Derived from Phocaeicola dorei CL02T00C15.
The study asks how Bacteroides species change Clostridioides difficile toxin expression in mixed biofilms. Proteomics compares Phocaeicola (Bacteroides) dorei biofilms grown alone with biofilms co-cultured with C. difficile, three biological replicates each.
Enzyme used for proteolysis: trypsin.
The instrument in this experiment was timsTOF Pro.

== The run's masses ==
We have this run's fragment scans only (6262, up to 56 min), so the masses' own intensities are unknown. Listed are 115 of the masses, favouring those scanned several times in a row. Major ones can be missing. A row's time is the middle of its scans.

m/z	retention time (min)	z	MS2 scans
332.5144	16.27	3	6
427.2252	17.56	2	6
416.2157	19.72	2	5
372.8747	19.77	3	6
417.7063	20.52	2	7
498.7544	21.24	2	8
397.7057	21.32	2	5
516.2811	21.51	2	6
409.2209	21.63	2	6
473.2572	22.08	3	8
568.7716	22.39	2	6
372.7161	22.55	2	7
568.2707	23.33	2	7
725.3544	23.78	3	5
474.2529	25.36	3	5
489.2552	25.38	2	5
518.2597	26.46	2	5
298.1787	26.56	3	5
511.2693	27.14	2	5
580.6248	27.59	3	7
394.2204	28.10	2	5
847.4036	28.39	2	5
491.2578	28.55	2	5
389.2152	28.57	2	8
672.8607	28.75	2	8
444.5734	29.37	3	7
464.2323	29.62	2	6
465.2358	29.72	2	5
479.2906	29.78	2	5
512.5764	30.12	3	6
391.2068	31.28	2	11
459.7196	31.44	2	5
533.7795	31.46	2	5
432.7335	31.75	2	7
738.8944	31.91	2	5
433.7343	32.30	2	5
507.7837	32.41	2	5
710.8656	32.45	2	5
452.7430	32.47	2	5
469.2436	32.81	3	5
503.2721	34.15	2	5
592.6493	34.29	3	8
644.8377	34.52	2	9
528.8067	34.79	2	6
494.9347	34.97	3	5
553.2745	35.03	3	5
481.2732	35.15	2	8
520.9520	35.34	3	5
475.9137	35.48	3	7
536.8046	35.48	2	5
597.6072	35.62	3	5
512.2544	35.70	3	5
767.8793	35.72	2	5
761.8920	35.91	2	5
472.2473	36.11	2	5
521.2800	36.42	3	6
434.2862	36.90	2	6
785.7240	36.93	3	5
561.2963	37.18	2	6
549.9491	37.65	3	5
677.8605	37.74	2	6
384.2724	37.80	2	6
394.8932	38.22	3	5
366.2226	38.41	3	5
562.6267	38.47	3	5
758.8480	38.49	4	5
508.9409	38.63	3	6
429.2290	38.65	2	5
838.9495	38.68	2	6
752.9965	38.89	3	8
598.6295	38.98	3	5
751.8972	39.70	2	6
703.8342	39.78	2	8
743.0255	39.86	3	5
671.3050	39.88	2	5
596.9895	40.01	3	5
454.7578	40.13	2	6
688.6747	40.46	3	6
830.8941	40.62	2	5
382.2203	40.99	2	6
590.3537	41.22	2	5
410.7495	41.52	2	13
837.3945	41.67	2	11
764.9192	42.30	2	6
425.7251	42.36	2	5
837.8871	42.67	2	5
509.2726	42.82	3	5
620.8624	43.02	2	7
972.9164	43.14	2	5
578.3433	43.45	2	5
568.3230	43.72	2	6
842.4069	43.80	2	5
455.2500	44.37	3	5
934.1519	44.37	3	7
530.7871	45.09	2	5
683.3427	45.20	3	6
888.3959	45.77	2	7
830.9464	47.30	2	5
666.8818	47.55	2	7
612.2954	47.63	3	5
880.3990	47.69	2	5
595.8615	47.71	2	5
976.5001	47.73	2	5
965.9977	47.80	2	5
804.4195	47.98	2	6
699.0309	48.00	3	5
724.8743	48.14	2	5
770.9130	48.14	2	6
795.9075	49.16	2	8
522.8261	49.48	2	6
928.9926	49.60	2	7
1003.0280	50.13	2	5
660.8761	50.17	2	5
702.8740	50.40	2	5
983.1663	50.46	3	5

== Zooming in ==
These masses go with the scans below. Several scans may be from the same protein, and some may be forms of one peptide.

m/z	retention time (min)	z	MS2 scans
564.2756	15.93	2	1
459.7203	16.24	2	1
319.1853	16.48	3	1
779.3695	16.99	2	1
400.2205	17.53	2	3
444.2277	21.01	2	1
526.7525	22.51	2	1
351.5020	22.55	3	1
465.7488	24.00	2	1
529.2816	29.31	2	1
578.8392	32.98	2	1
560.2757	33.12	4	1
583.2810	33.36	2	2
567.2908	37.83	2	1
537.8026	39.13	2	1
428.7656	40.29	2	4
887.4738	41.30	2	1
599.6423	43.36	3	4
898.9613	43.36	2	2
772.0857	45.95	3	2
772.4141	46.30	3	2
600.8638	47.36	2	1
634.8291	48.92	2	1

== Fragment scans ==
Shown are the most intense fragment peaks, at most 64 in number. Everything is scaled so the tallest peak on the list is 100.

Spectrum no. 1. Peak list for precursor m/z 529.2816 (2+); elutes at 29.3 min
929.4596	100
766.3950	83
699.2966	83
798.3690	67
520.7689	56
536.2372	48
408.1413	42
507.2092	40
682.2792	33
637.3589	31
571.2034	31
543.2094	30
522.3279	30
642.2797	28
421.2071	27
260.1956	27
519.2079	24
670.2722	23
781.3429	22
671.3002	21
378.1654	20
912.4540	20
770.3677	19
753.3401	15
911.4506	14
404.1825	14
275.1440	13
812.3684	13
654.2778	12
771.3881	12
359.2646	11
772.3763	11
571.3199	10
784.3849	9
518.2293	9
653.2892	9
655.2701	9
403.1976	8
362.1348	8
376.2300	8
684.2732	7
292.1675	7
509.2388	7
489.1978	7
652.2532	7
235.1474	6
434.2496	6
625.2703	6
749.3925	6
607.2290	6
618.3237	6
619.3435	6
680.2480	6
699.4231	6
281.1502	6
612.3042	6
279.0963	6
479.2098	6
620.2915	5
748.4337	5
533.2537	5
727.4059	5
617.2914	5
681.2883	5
Peak assignments:
260.1956	y2
279.0963	internal DY
292.1675	b2
359.2646	y3
378.1654	internal DYV
403.1976	b3-H2O
404.1825	b3-NH3
408.1413	internal YED
421.2071	b3
507.2092	internal EDYV
518.2293	b4-H2O
519.2079	b4-NH3
520.7689	parent-NH3²⁺
522.3279	y4
536.2372	b4
571.2034	internal YEDY
619.3435	y5-H2O
637.3589	y5
671.3002	a5
681.2883	b5-H2O
682.2792	b5-NH3
699.2966	b5
766.3950	y6
770.3677	a6
781.3429	b6-NH3
798.3690	b6
911.4506	b7
929.4596	y7
Plausible peptides:
  KYEDYVLK [very strong]
From: Glycoside hydrolase family 88 protein (QNN11_02930, A0AA95HLW0)

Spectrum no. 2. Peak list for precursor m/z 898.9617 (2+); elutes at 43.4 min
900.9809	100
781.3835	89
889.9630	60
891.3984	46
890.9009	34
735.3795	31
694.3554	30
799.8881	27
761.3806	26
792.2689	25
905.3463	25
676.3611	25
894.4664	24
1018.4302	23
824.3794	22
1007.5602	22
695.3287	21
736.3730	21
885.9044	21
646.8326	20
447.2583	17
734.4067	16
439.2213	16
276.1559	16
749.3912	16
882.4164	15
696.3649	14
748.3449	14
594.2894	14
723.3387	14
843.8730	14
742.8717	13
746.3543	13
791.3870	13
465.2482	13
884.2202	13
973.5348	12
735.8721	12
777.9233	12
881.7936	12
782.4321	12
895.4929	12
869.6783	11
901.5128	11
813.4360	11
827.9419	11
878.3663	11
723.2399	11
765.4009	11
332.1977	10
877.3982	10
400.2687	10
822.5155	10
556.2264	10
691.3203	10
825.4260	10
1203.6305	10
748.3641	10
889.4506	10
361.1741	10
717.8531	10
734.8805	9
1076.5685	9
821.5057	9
Peak assignments:
276.1559	y2
465.2482	b4
594.2894	b5
676.3611	y6
723.3387	b6
735.3795	y13²⁺
761.3806	b14²⁺
791.3870	y14-NH3²⁺
799.8881	y14²⁺
824.3794	b7
889.9630	parent-H2O²⁺
973.5348	y9
1203.6305	y11
Plausible peptides:
  VVEHEETPSILGMVEK [very strong]
From: Large ribosomal subunit protein uL30 (rpmD, A0A076J0B2)

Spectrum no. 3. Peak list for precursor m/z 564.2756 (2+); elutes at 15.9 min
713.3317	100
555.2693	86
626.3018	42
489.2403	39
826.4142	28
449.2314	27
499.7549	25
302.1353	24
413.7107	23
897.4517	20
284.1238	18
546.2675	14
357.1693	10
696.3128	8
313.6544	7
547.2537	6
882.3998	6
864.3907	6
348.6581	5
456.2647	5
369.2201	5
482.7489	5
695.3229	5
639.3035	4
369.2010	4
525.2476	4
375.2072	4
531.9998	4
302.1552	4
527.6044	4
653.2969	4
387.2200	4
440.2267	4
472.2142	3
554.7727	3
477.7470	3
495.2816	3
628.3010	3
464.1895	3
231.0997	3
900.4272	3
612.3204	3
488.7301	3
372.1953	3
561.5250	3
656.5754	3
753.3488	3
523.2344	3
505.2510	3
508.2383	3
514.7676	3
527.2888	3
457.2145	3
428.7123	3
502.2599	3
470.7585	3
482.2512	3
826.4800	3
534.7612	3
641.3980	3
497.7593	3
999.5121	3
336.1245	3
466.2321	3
Peak assignments:
231.0997	b2
284.1238	b3-H2O
302.1353	b3
313.6544	y5²⁺
348.6581	y6-NH3²⁺
357.1693	y6²⁺
413.7107	y7²⁺
440.2267	y8-H2O²⁺
449.2314	y8²⁺
472.2142	y4-NH3
489.2403	y4
499.7549	y9²⁺
502.2599	b5
555.2693	parent-H2O²⁺
626.3018	y5
639.3035	b6
695.3229	y6-H2O
696.3128	y6-NH3
713.3317	y6
753.3488	b7
826.4142	y7
864.3907	b8-H2O
882.3998	b8
897.4517	y8
Plausible peptides:
  ETAISHNEAR [very strong]
From: Peptidyl-prolyl cis-trans isomerase (CE91St7_17050, A0A076II47)

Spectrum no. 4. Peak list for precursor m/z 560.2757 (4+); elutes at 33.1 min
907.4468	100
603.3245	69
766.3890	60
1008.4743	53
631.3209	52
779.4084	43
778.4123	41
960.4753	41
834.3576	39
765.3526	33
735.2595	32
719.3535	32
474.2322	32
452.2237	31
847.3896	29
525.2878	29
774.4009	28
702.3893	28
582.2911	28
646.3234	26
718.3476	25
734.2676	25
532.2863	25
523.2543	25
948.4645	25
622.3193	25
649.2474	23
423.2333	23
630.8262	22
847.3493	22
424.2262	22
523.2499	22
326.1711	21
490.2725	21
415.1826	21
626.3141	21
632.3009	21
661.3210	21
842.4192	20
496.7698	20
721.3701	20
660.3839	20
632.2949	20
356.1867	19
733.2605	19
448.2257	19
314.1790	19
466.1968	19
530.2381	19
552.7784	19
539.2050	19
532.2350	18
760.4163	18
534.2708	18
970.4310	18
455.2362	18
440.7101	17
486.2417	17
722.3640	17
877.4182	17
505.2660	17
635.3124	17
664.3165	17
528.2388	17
Peak assignments:
474.2322	b9²⁺
534.2708	y4
631.3209	y5
646.3234	y11²⁺
718.3476	y6
847.3896	y7
960.4753	y8
970.4310	y17²⁺
Plausible peptides:
  IGKPYSGEDPAYIESPYSHK [strong]
From: Peptidase M75 (GKD17_08510, A0A858XLF7)

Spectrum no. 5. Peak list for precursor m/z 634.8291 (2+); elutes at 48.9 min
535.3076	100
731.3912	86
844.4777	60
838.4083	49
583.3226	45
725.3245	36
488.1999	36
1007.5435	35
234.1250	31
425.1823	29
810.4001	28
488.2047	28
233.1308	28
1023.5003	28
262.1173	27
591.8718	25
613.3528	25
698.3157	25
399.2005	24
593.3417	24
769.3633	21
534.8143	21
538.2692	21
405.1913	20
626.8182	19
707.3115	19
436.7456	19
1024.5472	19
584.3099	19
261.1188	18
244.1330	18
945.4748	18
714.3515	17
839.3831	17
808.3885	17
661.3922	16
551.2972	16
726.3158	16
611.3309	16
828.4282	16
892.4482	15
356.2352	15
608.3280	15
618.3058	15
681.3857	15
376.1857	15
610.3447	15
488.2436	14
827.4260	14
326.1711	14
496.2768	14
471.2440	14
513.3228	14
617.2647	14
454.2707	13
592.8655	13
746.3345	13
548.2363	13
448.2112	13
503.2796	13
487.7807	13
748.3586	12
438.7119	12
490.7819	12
Peak assignments:
234.1250	a2
244.1330	y2-NH3
262.1173	b2
425.1823	b3
471.2440	internal ILDE
503.2796	y4
538.2692	b4
618.3058	y5
731.3912	y6
748.3586	b6-H2O
844.4777	y7
1007.5435	y8
Plausible peptides:
  NFYILDEINK [very strong]
From: DUF2723 domain-containing protein (F2Y61_07805, A0A5M5ZVV9)

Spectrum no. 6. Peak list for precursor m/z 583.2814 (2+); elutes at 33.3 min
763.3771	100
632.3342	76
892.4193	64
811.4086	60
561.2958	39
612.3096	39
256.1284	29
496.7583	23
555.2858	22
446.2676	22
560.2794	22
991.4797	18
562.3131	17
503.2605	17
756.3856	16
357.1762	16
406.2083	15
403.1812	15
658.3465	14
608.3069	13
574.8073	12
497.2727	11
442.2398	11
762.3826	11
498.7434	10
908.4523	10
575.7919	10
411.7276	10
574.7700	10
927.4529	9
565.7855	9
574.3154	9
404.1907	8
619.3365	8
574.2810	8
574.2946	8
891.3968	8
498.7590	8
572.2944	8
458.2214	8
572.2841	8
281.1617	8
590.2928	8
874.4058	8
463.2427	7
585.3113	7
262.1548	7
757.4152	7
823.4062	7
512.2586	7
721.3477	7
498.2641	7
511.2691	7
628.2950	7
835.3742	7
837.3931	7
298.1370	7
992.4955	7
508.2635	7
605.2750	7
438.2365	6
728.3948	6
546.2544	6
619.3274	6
Peak assignments:
256.1284	b3-H2O
262.1548	y2
403.1812	b4
446.2676	y4
561.2958	y5
574.2810	parent-H2O²⁺
574.7700	parent-NH3²⁺
632.3342	y6
763.3771	y7
874.4058	y8-H2O
892.4193	y8
991.4797	y9
Plausible peptides:
  SSVEMADALSR [very strong]
From: Flavodoxin (F2Z07_08620, A0A4V2WXH0)

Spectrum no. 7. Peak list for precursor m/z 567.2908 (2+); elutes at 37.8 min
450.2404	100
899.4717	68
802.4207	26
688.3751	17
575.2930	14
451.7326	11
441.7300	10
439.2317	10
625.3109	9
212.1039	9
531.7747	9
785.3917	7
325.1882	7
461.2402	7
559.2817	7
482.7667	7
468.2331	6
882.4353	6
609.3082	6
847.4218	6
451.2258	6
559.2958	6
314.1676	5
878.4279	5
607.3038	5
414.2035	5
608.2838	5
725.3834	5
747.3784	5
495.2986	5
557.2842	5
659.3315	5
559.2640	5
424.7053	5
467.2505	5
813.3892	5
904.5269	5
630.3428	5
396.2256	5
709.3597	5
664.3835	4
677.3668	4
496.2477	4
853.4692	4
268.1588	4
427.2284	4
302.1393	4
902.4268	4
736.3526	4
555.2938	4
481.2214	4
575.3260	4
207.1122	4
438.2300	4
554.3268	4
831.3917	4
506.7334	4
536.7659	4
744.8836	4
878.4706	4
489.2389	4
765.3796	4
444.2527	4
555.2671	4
Peak assignments:
207.1122	a2
212.1039	internal PN
325.1882	internal PNL
439.2317	internal PNLN
441.7300	y7-NH3²⁺
450.2404	y7²⁺
531.7747	y8²⁺
557.2842	y4-H2O
559.2817	b5
575.2930	y4
625.3109	internal PNLNW
688.3751	y5
785.3917	y6-NH3
802.4207	y6
899.4717	y7
Plausible peptides:
  AYPNLNWQK [very strong]
From: Flavodoxin (F2Z07_08620, A0A4V2WXH0)

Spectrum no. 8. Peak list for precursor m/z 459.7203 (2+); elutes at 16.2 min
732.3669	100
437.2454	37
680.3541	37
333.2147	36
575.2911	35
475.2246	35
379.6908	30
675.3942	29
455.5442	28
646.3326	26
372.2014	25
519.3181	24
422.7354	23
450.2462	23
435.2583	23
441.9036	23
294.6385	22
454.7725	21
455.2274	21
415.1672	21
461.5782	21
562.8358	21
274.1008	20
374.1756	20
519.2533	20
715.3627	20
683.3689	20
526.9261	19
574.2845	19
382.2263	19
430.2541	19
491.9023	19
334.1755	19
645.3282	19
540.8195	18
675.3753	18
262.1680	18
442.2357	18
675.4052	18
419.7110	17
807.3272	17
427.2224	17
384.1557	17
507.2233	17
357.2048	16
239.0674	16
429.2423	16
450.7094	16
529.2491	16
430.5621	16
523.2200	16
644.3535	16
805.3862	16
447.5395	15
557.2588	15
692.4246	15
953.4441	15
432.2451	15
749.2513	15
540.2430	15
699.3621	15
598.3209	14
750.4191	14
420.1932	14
Peak assignments:
274.1008	b3
450.7094	parent-H2O²⁺
475.2246	y4
540.2430	b6-H2O
557.2588	y5-NH3
574.2845	y5
645.3282	y6
732.3669	y7
Plausible peptides:
  GESAVNADR [strong]
From: Peptidase M75 (GKD17_08510, A0A858XLF7)

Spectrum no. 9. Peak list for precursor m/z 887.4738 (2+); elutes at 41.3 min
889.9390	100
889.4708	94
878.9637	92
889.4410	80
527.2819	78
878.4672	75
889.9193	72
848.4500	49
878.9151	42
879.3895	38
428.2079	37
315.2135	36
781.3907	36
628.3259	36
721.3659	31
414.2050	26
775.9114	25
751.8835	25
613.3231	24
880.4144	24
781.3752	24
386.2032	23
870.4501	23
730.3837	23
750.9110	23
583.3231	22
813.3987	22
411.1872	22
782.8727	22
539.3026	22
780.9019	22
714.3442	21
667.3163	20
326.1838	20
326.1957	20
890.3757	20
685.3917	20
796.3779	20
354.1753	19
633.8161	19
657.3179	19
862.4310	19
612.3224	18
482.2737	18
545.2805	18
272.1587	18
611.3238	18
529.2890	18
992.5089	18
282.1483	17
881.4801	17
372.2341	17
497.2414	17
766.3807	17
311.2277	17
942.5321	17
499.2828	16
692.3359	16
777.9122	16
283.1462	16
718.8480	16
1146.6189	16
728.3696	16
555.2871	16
Peak assignments:
282.1483	b3-NH3
411.1872	b4-NH3
428.2079	b4
499.2828	a5
527.2819	b5
628.3259	b6
685.3917	y6
796.3779	b9-NH3
813.3987	b9
848.4500	y7
878.4672	parent-H2O²⁺
878.9637	parent-NH3²⁺
1146.6189	y11
Plausible peptides:
  QVAEVTGGALYEIQPAK [strong]
From: Flavodoxin (F2Z07_08620, A0A4V2WXH0)

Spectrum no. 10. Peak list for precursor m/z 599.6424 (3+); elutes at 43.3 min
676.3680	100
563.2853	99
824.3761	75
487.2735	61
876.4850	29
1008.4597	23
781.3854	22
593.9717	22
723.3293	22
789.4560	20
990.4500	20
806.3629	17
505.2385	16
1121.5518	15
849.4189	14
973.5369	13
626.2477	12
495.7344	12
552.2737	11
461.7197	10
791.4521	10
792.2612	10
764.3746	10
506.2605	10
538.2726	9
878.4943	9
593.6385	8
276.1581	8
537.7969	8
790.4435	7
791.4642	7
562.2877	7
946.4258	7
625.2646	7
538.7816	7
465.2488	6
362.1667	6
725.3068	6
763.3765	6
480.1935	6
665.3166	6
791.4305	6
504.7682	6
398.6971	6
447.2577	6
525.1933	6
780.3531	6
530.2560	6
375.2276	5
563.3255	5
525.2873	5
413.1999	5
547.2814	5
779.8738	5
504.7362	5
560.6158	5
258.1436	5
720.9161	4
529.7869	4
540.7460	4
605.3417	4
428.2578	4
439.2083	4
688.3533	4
The same neutral mass as scan 2, in a different charge state and at about the same time. The peaks in common include scan 2's b4, b6, b7, y2, y6 and y9.
Peak assignments:
258.1436	y2-H2O
276.1581	y2
362.1667	b6²⁺
375.2276	y3
465.2488	b4
487.2735	y9²⁺
495.7344	b9-H2O²⁺
504.7362	b9²⁺
506.2605	y4
525.1933	internal EHEE
537.7969	y10²⁺
552.2737	b10-H2O²⁺
563.2853	y5
593.6385	parent-H2O³⁺
593.9717	parent-NH3³⁺
676.3680	y6
723.3293	b6
789.4560	y7
806.3629	b7-H2O
824.3761	b7
849.4189	y15²⁺
876.4850	y8
973.5369	y9
990.4500	b9-H2O
1008.4597	b9
1121.5518	b10
Plausible peptides:
  VVEHEETPSILGMVEK [very strong]
From: Large ribosomal subunit protein uL30 (rpmD, A0A076J0B2)

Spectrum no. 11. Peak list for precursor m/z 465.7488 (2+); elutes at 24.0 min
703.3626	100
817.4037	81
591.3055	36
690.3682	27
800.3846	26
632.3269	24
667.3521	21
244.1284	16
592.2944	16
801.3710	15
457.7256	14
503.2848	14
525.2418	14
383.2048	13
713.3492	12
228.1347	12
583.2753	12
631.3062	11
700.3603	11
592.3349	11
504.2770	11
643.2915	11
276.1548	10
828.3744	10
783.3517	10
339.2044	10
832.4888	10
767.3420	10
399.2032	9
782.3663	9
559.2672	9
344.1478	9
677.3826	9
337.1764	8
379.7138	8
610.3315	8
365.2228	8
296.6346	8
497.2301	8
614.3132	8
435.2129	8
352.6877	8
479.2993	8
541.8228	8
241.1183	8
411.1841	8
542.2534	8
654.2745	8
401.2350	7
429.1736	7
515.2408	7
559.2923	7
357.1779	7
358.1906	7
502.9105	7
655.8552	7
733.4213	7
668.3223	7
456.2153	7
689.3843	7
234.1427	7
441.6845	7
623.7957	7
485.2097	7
Peak assignments:
228.1347	b2
276.1548	y2
357.1779	internal ENI
411.1841	b4-NH3
429.1736	internal NAEN
503.2848	y4
542.2534	b5
614.3132	y5-H2O
632.3269	y5
703.3626	y6
800.3846	y7-NH3
817.4037	y7
Plausible peptides:
  LNAENIEK [very strong]
From: Peptidyl-prolyl cis-trans isomerase (CE91St7_17050, A0A076II47)

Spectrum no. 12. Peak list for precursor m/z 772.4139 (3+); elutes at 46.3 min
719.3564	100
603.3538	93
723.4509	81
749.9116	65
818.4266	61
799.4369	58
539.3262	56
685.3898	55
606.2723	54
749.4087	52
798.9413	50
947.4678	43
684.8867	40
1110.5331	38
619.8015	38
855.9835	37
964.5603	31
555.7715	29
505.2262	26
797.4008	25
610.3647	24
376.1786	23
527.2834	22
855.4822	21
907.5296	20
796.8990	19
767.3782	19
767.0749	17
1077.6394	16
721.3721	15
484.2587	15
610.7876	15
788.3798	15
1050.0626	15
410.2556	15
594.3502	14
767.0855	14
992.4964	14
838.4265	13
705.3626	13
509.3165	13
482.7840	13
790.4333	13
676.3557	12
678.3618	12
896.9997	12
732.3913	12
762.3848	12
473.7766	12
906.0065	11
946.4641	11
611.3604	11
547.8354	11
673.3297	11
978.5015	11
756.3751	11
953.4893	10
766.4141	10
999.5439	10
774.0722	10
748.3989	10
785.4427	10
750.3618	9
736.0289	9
Peak assignments:
376.1786	y4
410.2556	b4
473.7766	b10-H2O²⁺
482.7840	b10²⁺
505.2262	y5
509.3165	b5
539.3262	b11²⁺
555.7715	y10²⁺
594.3502	b12-H2O²⁺
603.3538	b12²⁺
606.2723	y6
610.3647	b6
610.7876	y11-H2O²⁺
619.8015	y11²⁺
684.8867	b13²⁺
685.3898	b13²⁺ 13C
719.3564	y7
723.4509	b7
749.4087	b14²⁺
749.9116	b14²⁺ 13C
766.4141	parent-H2O³⁺
788.3798	y15-NH3²⁺
790.4333	b15-NH3²⁺
796.8990	y15²⁺
797.4008	y15²⁺ 13C
798.9413	b15²⁺
799.4369	b15²⁺ 13C
818.4266	y8
855.4822	b16²⁺
855.9835	b16²⁺ 13C
896.9997	b17-H2O²⁺
906.0065	b17²⁺
907.5296	b9
947.4678	y9
953.4893	y18²⁺
964.5603	b10
1077.6394	b11
1110.5331	y10
Plausible peptides:
  RPGVVTLPSGLQYEVITEGN(+0.98)GK [strong]
From: Peptidyl-prolyl cis-trans isomerase (CE91St7_17050, A0A076II47)

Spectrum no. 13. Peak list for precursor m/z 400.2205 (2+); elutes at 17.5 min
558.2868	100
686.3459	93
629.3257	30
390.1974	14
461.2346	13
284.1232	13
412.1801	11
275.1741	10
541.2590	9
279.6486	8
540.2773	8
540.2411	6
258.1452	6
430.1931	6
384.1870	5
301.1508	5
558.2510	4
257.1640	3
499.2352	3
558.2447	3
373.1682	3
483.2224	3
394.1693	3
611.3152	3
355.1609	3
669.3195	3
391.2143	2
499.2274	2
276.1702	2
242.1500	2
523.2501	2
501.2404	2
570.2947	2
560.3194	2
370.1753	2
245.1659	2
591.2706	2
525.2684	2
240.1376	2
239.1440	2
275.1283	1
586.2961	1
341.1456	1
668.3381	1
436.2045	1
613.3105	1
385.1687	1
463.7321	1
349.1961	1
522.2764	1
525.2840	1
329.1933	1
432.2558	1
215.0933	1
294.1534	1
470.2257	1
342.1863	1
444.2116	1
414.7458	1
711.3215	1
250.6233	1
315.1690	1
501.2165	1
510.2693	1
Peak assignments:
242.1500	b3
258.1452	y2-NH3
275.1741	y2
279.6486	y5²⁺
284.1232	internal PAD
315.1690	y6²⁺
355.1609	internal APAD
373.1682	y3-NH3
390.1974	y3
391.2143	parent-H2O²⁺
412.1801	internal PADQ
444.2116	y4-NH3
461.2346	y4
525.2684	b6
540.2773	y5-H2O
541.2590	y5-NH3
558.2868	y5
611.3152	y6-H2O
629.3257	y6
668.3381	y7-H2O
669.3195	y7-NH3
686.3459	y7
Plausible peptides:
  IGAPADQK [very strong]
From: Large ribosomal subunit protein uL30 (rpmD, A0A076J0B2)

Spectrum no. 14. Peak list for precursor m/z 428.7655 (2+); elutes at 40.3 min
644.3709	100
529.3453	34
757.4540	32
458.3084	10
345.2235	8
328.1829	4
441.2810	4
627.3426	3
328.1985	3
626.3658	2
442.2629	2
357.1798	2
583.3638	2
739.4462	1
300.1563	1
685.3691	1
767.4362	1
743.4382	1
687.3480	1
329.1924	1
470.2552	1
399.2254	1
Peak assignments:
300.1563	internal LDA
328.1829	b3
328.1985	y3-NH3
345.2235	y3
399.2254	b4
441.2810	y4-NH3
458.3084	y4
529.3453	y5
626.3658	y6-H2O
627.3426	y6-NH3
644.3709	y6
739.4462	y7-H2O
757.4540	y7
Plausible peptides:
  VLDALGLR [very strong]
From: Large ribosomal subunit protein uL30 (rpmD, A0A076J0B2)

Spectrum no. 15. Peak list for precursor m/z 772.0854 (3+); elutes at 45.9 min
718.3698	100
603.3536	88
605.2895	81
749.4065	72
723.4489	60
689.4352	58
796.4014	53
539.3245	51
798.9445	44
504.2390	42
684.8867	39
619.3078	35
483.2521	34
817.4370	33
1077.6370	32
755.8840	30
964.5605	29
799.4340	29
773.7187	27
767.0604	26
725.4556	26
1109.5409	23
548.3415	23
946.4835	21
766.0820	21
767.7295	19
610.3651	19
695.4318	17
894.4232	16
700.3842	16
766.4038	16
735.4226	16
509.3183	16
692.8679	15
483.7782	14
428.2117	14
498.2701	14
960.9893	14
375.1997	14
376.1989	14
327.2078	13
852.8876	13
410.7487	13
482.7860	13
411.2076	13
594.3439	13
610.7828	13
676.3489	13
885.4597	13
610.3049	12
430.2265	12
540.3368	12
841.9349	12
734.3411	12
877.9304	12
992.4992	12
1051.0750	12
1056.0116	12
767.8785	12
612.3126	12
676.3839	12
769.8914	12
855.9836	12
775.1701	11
Compared with scan 12, this peptide measures about 0.99 Da lighter. The peaks in common include scan 12's b10, b10²⁺, b11, b11²⁺, b12²⁺, b13²⁺, b14²⁺ and b15²⁺. Shifted by that mass: scan 12's y4 to 375.1997, y5 to 504.2390, y6 to 605.2895, y7 to 718.3698, y8 to 817.4370.
Peak assignments:
375.1997	y4
410.7487	b8²⁺
482.7860	b10²⁺
483.2521	internal PSGLQ
504.2390	y5
509.3183	b5
539.3245	b11²⁺
594.3439	b12-H2O²⁺
603.3536	b12²⁺
605.2895	y6
610.3049	y11-H2O²⁺
610.3651	b6
610.7828	y11-NH3²⁺
619.3078	y11²⁺
676.3839	b13-NH3²⁺
684.8867	b13²⁺
718.3698	y7
723.4489	b7
749.4065	b14²⁺
766.0820	parent-H2O³⁺
766.4038	parent-NH3³⁺
796.4014	y15²⁺
798.9445	b15²⁺
799.4340	y8-H2O
817.4370	y8
946.4835	y9
964.5605	b10
1077.6370	b11
1109.5409	y10
Plausible peptides:
  RPGVVTLPSGLQYEVITEGNGK [very strong]
From: Peptidyl-prolyl cis-trans isomerase (CE91St7_17050, A0A076II47)

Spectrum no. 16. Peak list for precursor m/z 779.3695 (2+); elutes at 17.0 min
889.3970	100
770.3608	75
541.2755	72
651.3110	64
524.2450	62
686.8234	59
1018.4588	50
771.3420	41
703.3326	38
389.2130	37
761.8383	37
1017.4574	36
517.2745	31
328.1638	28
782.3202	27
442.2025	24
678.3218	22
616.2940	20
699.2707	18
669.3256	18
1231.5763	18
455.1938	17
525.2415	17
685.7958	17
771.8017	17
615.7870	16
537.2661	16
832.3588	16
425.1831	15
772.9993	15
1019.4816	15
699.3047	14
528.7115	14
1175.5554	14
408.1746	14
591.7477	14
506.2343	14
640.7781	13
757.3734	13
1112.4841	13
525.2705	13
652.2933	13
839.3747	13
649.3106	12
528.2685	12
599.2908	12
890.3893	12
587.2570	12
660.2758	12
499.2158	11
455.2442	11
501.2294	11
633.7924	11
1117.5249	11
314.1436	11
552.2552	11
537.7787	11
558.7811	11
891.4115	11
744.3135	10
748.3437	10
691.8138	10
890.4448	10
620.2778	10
Peak assignments:
314.1436	internal NAAG
328.1638	b4
389.2130	y3
425.1831	b6-NH3
442.2025	b6
517.2745	y4
524.2450	b7-NH3
541.2755	b7
615.7870	y12²⁺
616.2940	y12²⁺ 13C
651.3110	y13²⁺
669.3256	b8
686.8234	y14²⁺
703.3326	y6
770.3608	parent-H2O²⁺
889.3970	y8
1017.4574	y9
Plausible peptides:
  ANAAGGVQGEGEQQNK [very strong]
From: DUF2723 domain-containing protein (F2Y61_07805, A0A5M5ZVV9)

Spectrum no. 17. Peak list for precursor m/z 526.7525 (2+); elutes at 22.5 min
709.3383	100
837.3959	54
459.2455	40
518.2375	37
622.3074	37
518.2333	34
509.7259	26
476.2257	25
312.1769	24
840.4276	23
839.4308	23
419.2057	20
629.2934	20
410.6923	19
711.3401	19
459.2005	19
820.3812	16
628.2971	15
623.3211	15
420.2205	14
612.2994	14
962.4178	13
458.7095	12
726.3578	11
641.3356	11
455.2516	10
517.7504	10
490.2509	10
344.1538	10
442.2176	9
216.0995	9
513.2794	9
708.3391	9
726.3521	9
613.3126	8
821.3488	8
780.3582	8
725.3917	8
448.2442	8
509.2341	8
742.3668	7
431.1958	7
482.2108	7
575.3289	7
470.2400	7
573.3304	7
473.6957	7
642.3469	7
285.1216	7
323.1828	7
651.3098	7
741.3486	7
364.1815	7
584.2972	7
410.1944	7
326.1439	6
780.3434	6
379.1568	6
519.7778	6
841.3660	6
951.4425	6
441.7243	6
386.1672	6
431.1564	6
Peak assignments:
216.0995	b2
312.1769	y2
326.1439	b3-H2O
344.1538	b3
410.1944	y6-H2O²⁺
410.6923	y6-NH3²⁺
419.2057	y6²⁺
431.1958	b4
442.2176	y3-NH3
459.2455	y3
476.2257	y7²⁺
517.7504	parent-H2O²⁺
518.2375	parent-NH3²⁺
622.3074	y4
709.3383	y5
820.3812	y6-NH3
837.3959	y6
951.4425	y7
Plausible peptides:
  TNQSYFHR [very strong]
From: Glycoside hydrolase family 88 protein (QNN11_02930, A0AA95HLW0)

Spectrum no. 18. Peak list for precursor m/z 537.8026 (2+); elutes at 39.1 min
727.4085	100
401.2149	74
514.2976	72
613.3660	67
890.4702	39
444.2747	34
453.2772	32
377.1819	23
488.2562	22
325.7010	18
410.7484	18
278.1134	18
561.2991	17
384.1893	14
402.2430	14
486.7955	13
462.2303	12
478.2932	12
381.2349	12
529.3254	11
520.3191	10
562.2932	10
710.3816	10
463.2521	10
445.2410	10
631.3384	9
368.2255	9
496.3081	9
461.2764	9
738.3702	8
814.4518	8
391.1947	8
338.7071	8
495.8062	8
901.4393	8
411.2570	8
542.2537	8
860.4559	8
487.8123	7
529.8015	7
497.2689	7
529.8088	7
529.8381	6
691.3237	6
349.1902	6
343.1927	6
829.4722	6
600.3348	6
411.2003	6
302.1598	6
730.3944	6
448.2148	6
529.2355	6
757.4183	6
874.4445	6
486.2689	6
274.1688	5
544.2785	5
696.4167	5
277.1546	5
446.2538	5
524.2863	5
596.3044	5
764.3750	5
Peak assignments:
277.1546	internal LY
278.1134	internal YN
377.1819	internal YNV
384.1893	y3-NH3
391.1947	internal LYN
401.2149	y3
462.2303	b4
497.2689	y4-NH3
514.2976	y4
544.2785	b5-NH3
561.2991	b5
613.3660	y5
710.3816	y6-NH3
727.4085	y6
890.4702	y7
Plausible peptides:
  ALYNVIPER [very strong]
From: Large ribosomal subunit protein bL25 (rplY, A0A5C6KAJ2)

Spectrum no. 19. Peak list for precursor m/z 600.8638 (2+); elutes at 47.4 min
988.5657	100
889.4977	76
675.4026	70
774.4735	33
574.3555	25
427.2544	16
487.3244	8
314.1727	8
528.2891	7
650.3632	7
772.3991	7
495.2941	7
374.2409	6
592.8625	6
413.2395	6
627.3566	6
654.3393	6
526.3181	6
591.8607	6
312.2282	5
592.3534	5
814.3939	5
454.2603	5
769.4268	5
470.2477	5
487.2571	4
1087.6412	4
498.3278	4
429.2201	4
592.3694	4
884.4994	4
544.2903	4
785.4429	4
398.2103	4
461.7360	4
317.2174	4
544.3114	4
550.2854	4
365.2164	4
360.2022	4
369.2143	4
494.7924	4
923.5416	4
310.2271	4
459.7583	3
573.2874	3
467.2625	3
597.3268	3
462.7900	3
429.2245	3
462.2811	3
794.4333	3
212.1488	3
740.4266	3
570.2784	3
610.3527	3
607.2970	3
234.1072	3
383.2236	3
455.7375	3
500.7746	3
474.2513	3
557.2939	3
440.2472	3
Peak assignments:
312.2282	b3
314.1727	internal VVD
317.2174	y3
374.2409	y4
413.2395	internal VVDV
427.2544	b4
487.3244	y5
494.7924	y10²⁺
498.3278	a5
526.3181	b5
544.3114	y11²⁺
574.3555	y6
591.8607	parent-H2O²⁺
592.3534	parent-NH3²⁺
675.4026	y7
774.4735	y8
884.4994	b9
889.4977	y9
988.5657	y10
1087.6412	y11
Plausible peptides:
  LVVDVTSLGLGK [very strong]
From: Large ribosomal subunit protein bL25 (rplY, A0A5C6KAJ2)

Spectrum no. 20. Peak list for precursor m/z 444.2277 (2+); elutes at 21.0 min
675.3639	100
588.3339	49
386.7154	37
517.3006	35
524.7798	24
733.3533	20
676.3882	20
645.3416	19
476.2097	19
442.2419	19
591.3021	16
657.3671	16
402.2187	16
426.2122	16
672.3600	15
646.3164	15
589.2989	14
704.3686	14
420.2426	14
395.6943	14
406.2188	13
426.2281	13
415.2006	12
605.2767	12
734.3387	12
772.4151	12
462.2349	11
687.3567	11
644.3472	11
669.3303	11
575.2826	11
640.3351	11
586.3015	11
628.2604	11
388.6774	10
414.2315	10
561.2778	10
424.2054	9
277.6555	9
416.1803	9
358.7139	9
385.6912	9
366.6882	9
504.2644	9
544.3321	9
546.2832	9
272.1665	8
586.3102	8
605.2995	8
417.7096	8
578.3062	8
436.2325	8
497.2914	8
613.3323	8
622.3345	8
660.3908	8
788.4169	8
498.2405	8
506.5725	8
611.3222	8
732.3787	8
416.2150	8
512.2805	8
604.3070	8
Peak assignments:
386.7154	y8²⁺
517.3006	y5
588.3339	y6
628.2604	b7
657.3671	y7-H2O
675.3639	y7
772.4151	y8
Plausible peptides:
  DPSAGEAIK [very strong]
From: Peptidase M75 (GKD17_08510, A0A858XLF7)

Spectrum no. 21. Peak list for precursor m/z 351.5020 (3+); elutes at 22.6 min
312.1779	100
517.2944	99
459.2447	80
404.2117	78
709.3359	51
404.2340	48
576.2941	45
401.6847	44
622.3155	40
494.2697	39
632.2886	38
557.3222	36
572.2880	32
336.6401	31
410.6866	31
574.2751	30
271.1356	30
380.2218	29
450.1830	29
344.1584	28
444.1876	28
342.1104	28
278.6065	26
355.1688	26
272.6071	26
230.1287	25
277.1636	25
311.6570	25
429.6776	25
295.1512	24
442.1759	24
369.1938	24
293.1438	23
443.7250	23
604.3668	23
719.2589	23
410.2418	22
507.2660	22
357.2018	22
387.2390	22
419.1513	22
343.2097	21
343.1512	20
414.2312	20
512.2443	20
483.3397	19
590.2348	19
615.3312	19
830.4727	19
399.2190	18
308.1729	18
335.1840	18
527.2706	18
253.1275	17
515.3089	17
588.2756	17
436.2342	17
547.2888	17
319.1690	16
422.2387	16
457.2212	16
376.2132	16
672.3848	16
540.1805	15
Same neutral mass as scan 17, at another charge and at about the same time. Shared peaks include that scan's b3, y2, y3, y4 and y5.
Peak assignments:
230.1287	y3²⁺
295.1512	y2-NH3
311.6570	y4²⁺
312.1779	y2
344.1584	b3
355.1688	y5²⁺
410.6866	y6-NH3²⁺
459.2447	y3
622.3155	y4
709.3359	y5
Plausible peptides:
  TNQSYFHR [strong]
From: Glycoside hydrolase family 88 protein (QNN11_02930, A0AA95HLW0)

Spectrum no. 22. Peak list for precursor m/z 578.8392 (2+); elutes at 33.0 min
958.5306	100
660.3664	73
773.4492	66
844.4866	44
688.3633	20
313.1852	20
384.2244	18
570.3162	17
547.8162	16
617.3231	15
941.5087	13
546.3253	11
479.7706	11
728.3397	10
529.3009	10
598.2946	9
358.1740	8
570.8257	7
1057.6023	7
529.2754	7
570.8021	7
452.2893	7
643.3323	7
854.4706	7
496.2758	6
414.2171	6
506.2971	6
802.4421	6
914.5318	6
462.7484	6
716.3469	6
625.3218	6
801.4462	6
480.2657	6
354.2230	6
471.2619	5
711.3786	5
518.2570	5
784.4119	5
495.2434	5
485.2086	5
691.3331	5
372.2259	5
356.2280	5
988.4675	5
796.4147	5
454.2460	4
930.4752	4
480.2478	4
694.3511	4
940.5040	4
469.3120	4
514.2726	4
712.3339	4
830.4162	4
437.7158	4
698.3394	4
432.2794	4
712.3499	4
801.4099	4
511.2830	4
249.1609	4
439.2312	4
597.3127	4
Peak assignments:
313.1852	b3
356.2280	a4
384.2244	b4
432.2794	y4
471.2619	y9-NH3²⁺
479.7706	y9²⁺
529.3009	y10²⁺
546.3253	y5
570.3162	parent-NH3²⁺
643.3323	y6-NH3
660.3664	y6
773.4492	y7
844.4866	y8
940.5040	y9-H2O
941.5087	y9-NH3
958.5306	y9
1057.6023	y10
Plausible peptides:
  VVNAINNALTK [very strong]
From: Peptidase M75 (GKD17_08510, A0A858XLF7)
Further peaks fit a co-eluting peptide: M(+15.99)PLIAVGAENK/2 at m/z 579.81, with y5 518.2570, y6 617.3231, y7 688.3633, y8 801.4462, y9 914.5318

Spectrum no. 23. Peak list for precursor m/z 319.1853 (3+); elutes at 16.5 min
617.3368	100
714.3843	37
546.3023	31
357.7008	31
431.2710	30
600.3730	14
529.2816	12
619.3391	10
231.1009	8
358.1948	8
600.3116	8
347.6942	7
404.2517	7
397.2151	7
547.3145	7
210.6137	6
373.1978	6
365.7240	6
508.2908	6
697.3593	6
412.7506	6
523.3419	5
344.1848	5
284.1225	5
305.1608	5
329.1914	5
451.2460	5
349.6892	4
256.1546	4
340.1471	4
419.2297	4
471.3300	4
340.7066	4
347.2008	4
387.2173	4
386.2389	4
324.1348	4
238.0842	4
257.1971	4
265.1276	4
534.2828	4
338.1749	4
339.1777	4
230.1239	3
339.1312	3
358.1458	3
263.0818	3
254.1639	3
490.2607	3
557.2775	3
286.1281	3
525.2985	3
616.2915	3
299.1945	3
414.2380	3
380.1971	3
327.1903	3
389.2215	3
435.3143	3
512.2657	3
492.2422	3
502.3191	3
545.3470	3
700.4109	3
Against scan 13, this peptide measures about 156.11 Da heavier. Moved by the same mass, divided by the ion's charge: scan 13's y2 to 431.2710 (y3 here), y3 to 546.3023 (y4 here), y4 to 617.3368 (y5 here), y5 to 714.3843 (y6 here), y5²⁺ to 357.7008 (y6²⁺ here).
Peak assignments:
284.1225	internal PAD
357.7008	y6²⁺
414.2380	y3-NH3
431.2710	y3
529.2816	y4-NH3
546.3023	y4
600.3116	y5-NH3
617.3368	y5
697.3593	y6-NH3
714.3843	y6
Plausible peptides:
  IGAPADQKR [strong]
From: Large ribosomal subunit protein uL30 (rpmD, A0A076J0B2)

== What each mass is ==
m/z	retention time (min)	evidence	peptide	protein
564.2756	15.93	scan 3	ETAISHNEAR	Peptidyl-prolyl cis-trans isomerase (A0A076II47)
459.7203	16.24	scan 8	GESAVNADR	Peptidase M75 (A0A858XLF7)
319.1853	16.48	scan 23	IGAPADQKR	rpmD
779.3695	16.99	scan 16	ANAAGGVQGEGEQQNK	DUF2723 domain-containing protein (A0A5M5ZVV9)
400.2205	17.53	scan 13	IGAPADQK	rpmD
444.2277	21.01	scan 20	DPSAGEAIK	Peptidase M75 (A0A858XLF7)
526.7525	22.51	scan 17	TNQSYFHR	Glycoside hydrolase family 88 protein (A0AA95HLW0)
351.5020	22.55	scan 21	TNQSYFHR	Glycoside hydrolase family 88 protein (A0AA95HLW0)
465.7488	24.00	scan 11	LNAENIEK	Peptidyl-prolyl cis-trans isomerase (A0A076II47)
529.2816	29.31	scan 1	KYEDYVLK	Glycoside hydrolase family 88 protein (A0AA95HLW0)
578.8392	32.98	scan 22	VVNAINNALTK	Peptidase M75 (A0A858XLF7)
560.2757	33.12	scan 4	IGKPYSGEDPAYIESPYSHK	Peptidase M75 (A0A858XLF7)
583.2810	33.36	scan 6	SSVEMADALSR	Flavodoxin (A0A4V2WXH0)
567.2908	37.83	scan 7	AYPNLNWQK	Flavodoxin (A0A4V2WXH0)
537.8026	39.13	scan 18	ALYNVIPER	rplY
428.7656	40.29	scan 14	VLDALGLR	rpmD
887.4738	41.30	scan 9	QVAEVTGGALYEIQPAK	Flavodoxin (A0A4V2WXH0)
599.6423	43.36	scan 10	VVEHEETPSILGMVEK	rpmD
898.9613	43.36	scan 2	VVEHEETPSILGMVEK	rpmD
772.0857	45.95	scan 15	RPGVVTLPSGLQYEVITEGNGK	Peptidyl-prolyl cis-trans isomerase (A0A076II47)
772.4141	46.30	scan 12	RPGVVTLPSGLQYEVITEGN(+0.98)GK	Peptidyl-prolyl cis-trans isomerase (A0A076II47)
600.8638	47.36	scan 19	LVVDVTSLGLGK	rplY
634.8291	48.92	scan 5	NFYILDEINK	DUF2723 domain-containing protein (A0A5M5ZVV9)

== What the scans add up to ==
- Scans 1, 17 and 21: 2 peptides of Glycoside hydrolase family 88 protein (QNN11_02930, A0AA95HLW0). These scans cover residues 99-106 and 115-122 of its 432 residues.
- Scans 2, 10, 13, 14 and 23: 4 peptides of Large ribosomal subunit protein uL30 (rpmD, A0A076J0B2). These scans cover residues 13-29 and 34-49 of its 58 residues.
- Scans 3, 11, 12 and 15: 3 peptides of Peptidyl-prolyl cis-trans isomerase (CE91St7_17050, A0A076II47). These scans cover residues 41-50, 64-71 and 82-103 of its 194 residues.
- Scans 4, 8, 20 and 22: 4 peptides of Peptidase M75 (GKD17_08510, A0A858XLF7). These scans cover residues 209-217, 278-297, 342-352 and 366-374 of its 393 residues.
- Scans 5 and 16: 2 peptides of DUF2723 domain-containing protein (F2Y61_07805, A0A5M5ZVV9). These scans cover residues 1076-1085 and 1090-1105 of its 1134 residues.
- Scans 6, 7 and 9: 3 peptides of Flavodoxin (F2Z07_08620, A0A4V2WXH0). These scans cover residues 44-60, 76-86 and 152-160 of its 178 residues.
- Scans 18 and 19: 2 peptides of Large ribosomal subunit protein bL25 (rplY, A0A5C6KAJ2). These scans cover residues 138-158 of its 198 residues.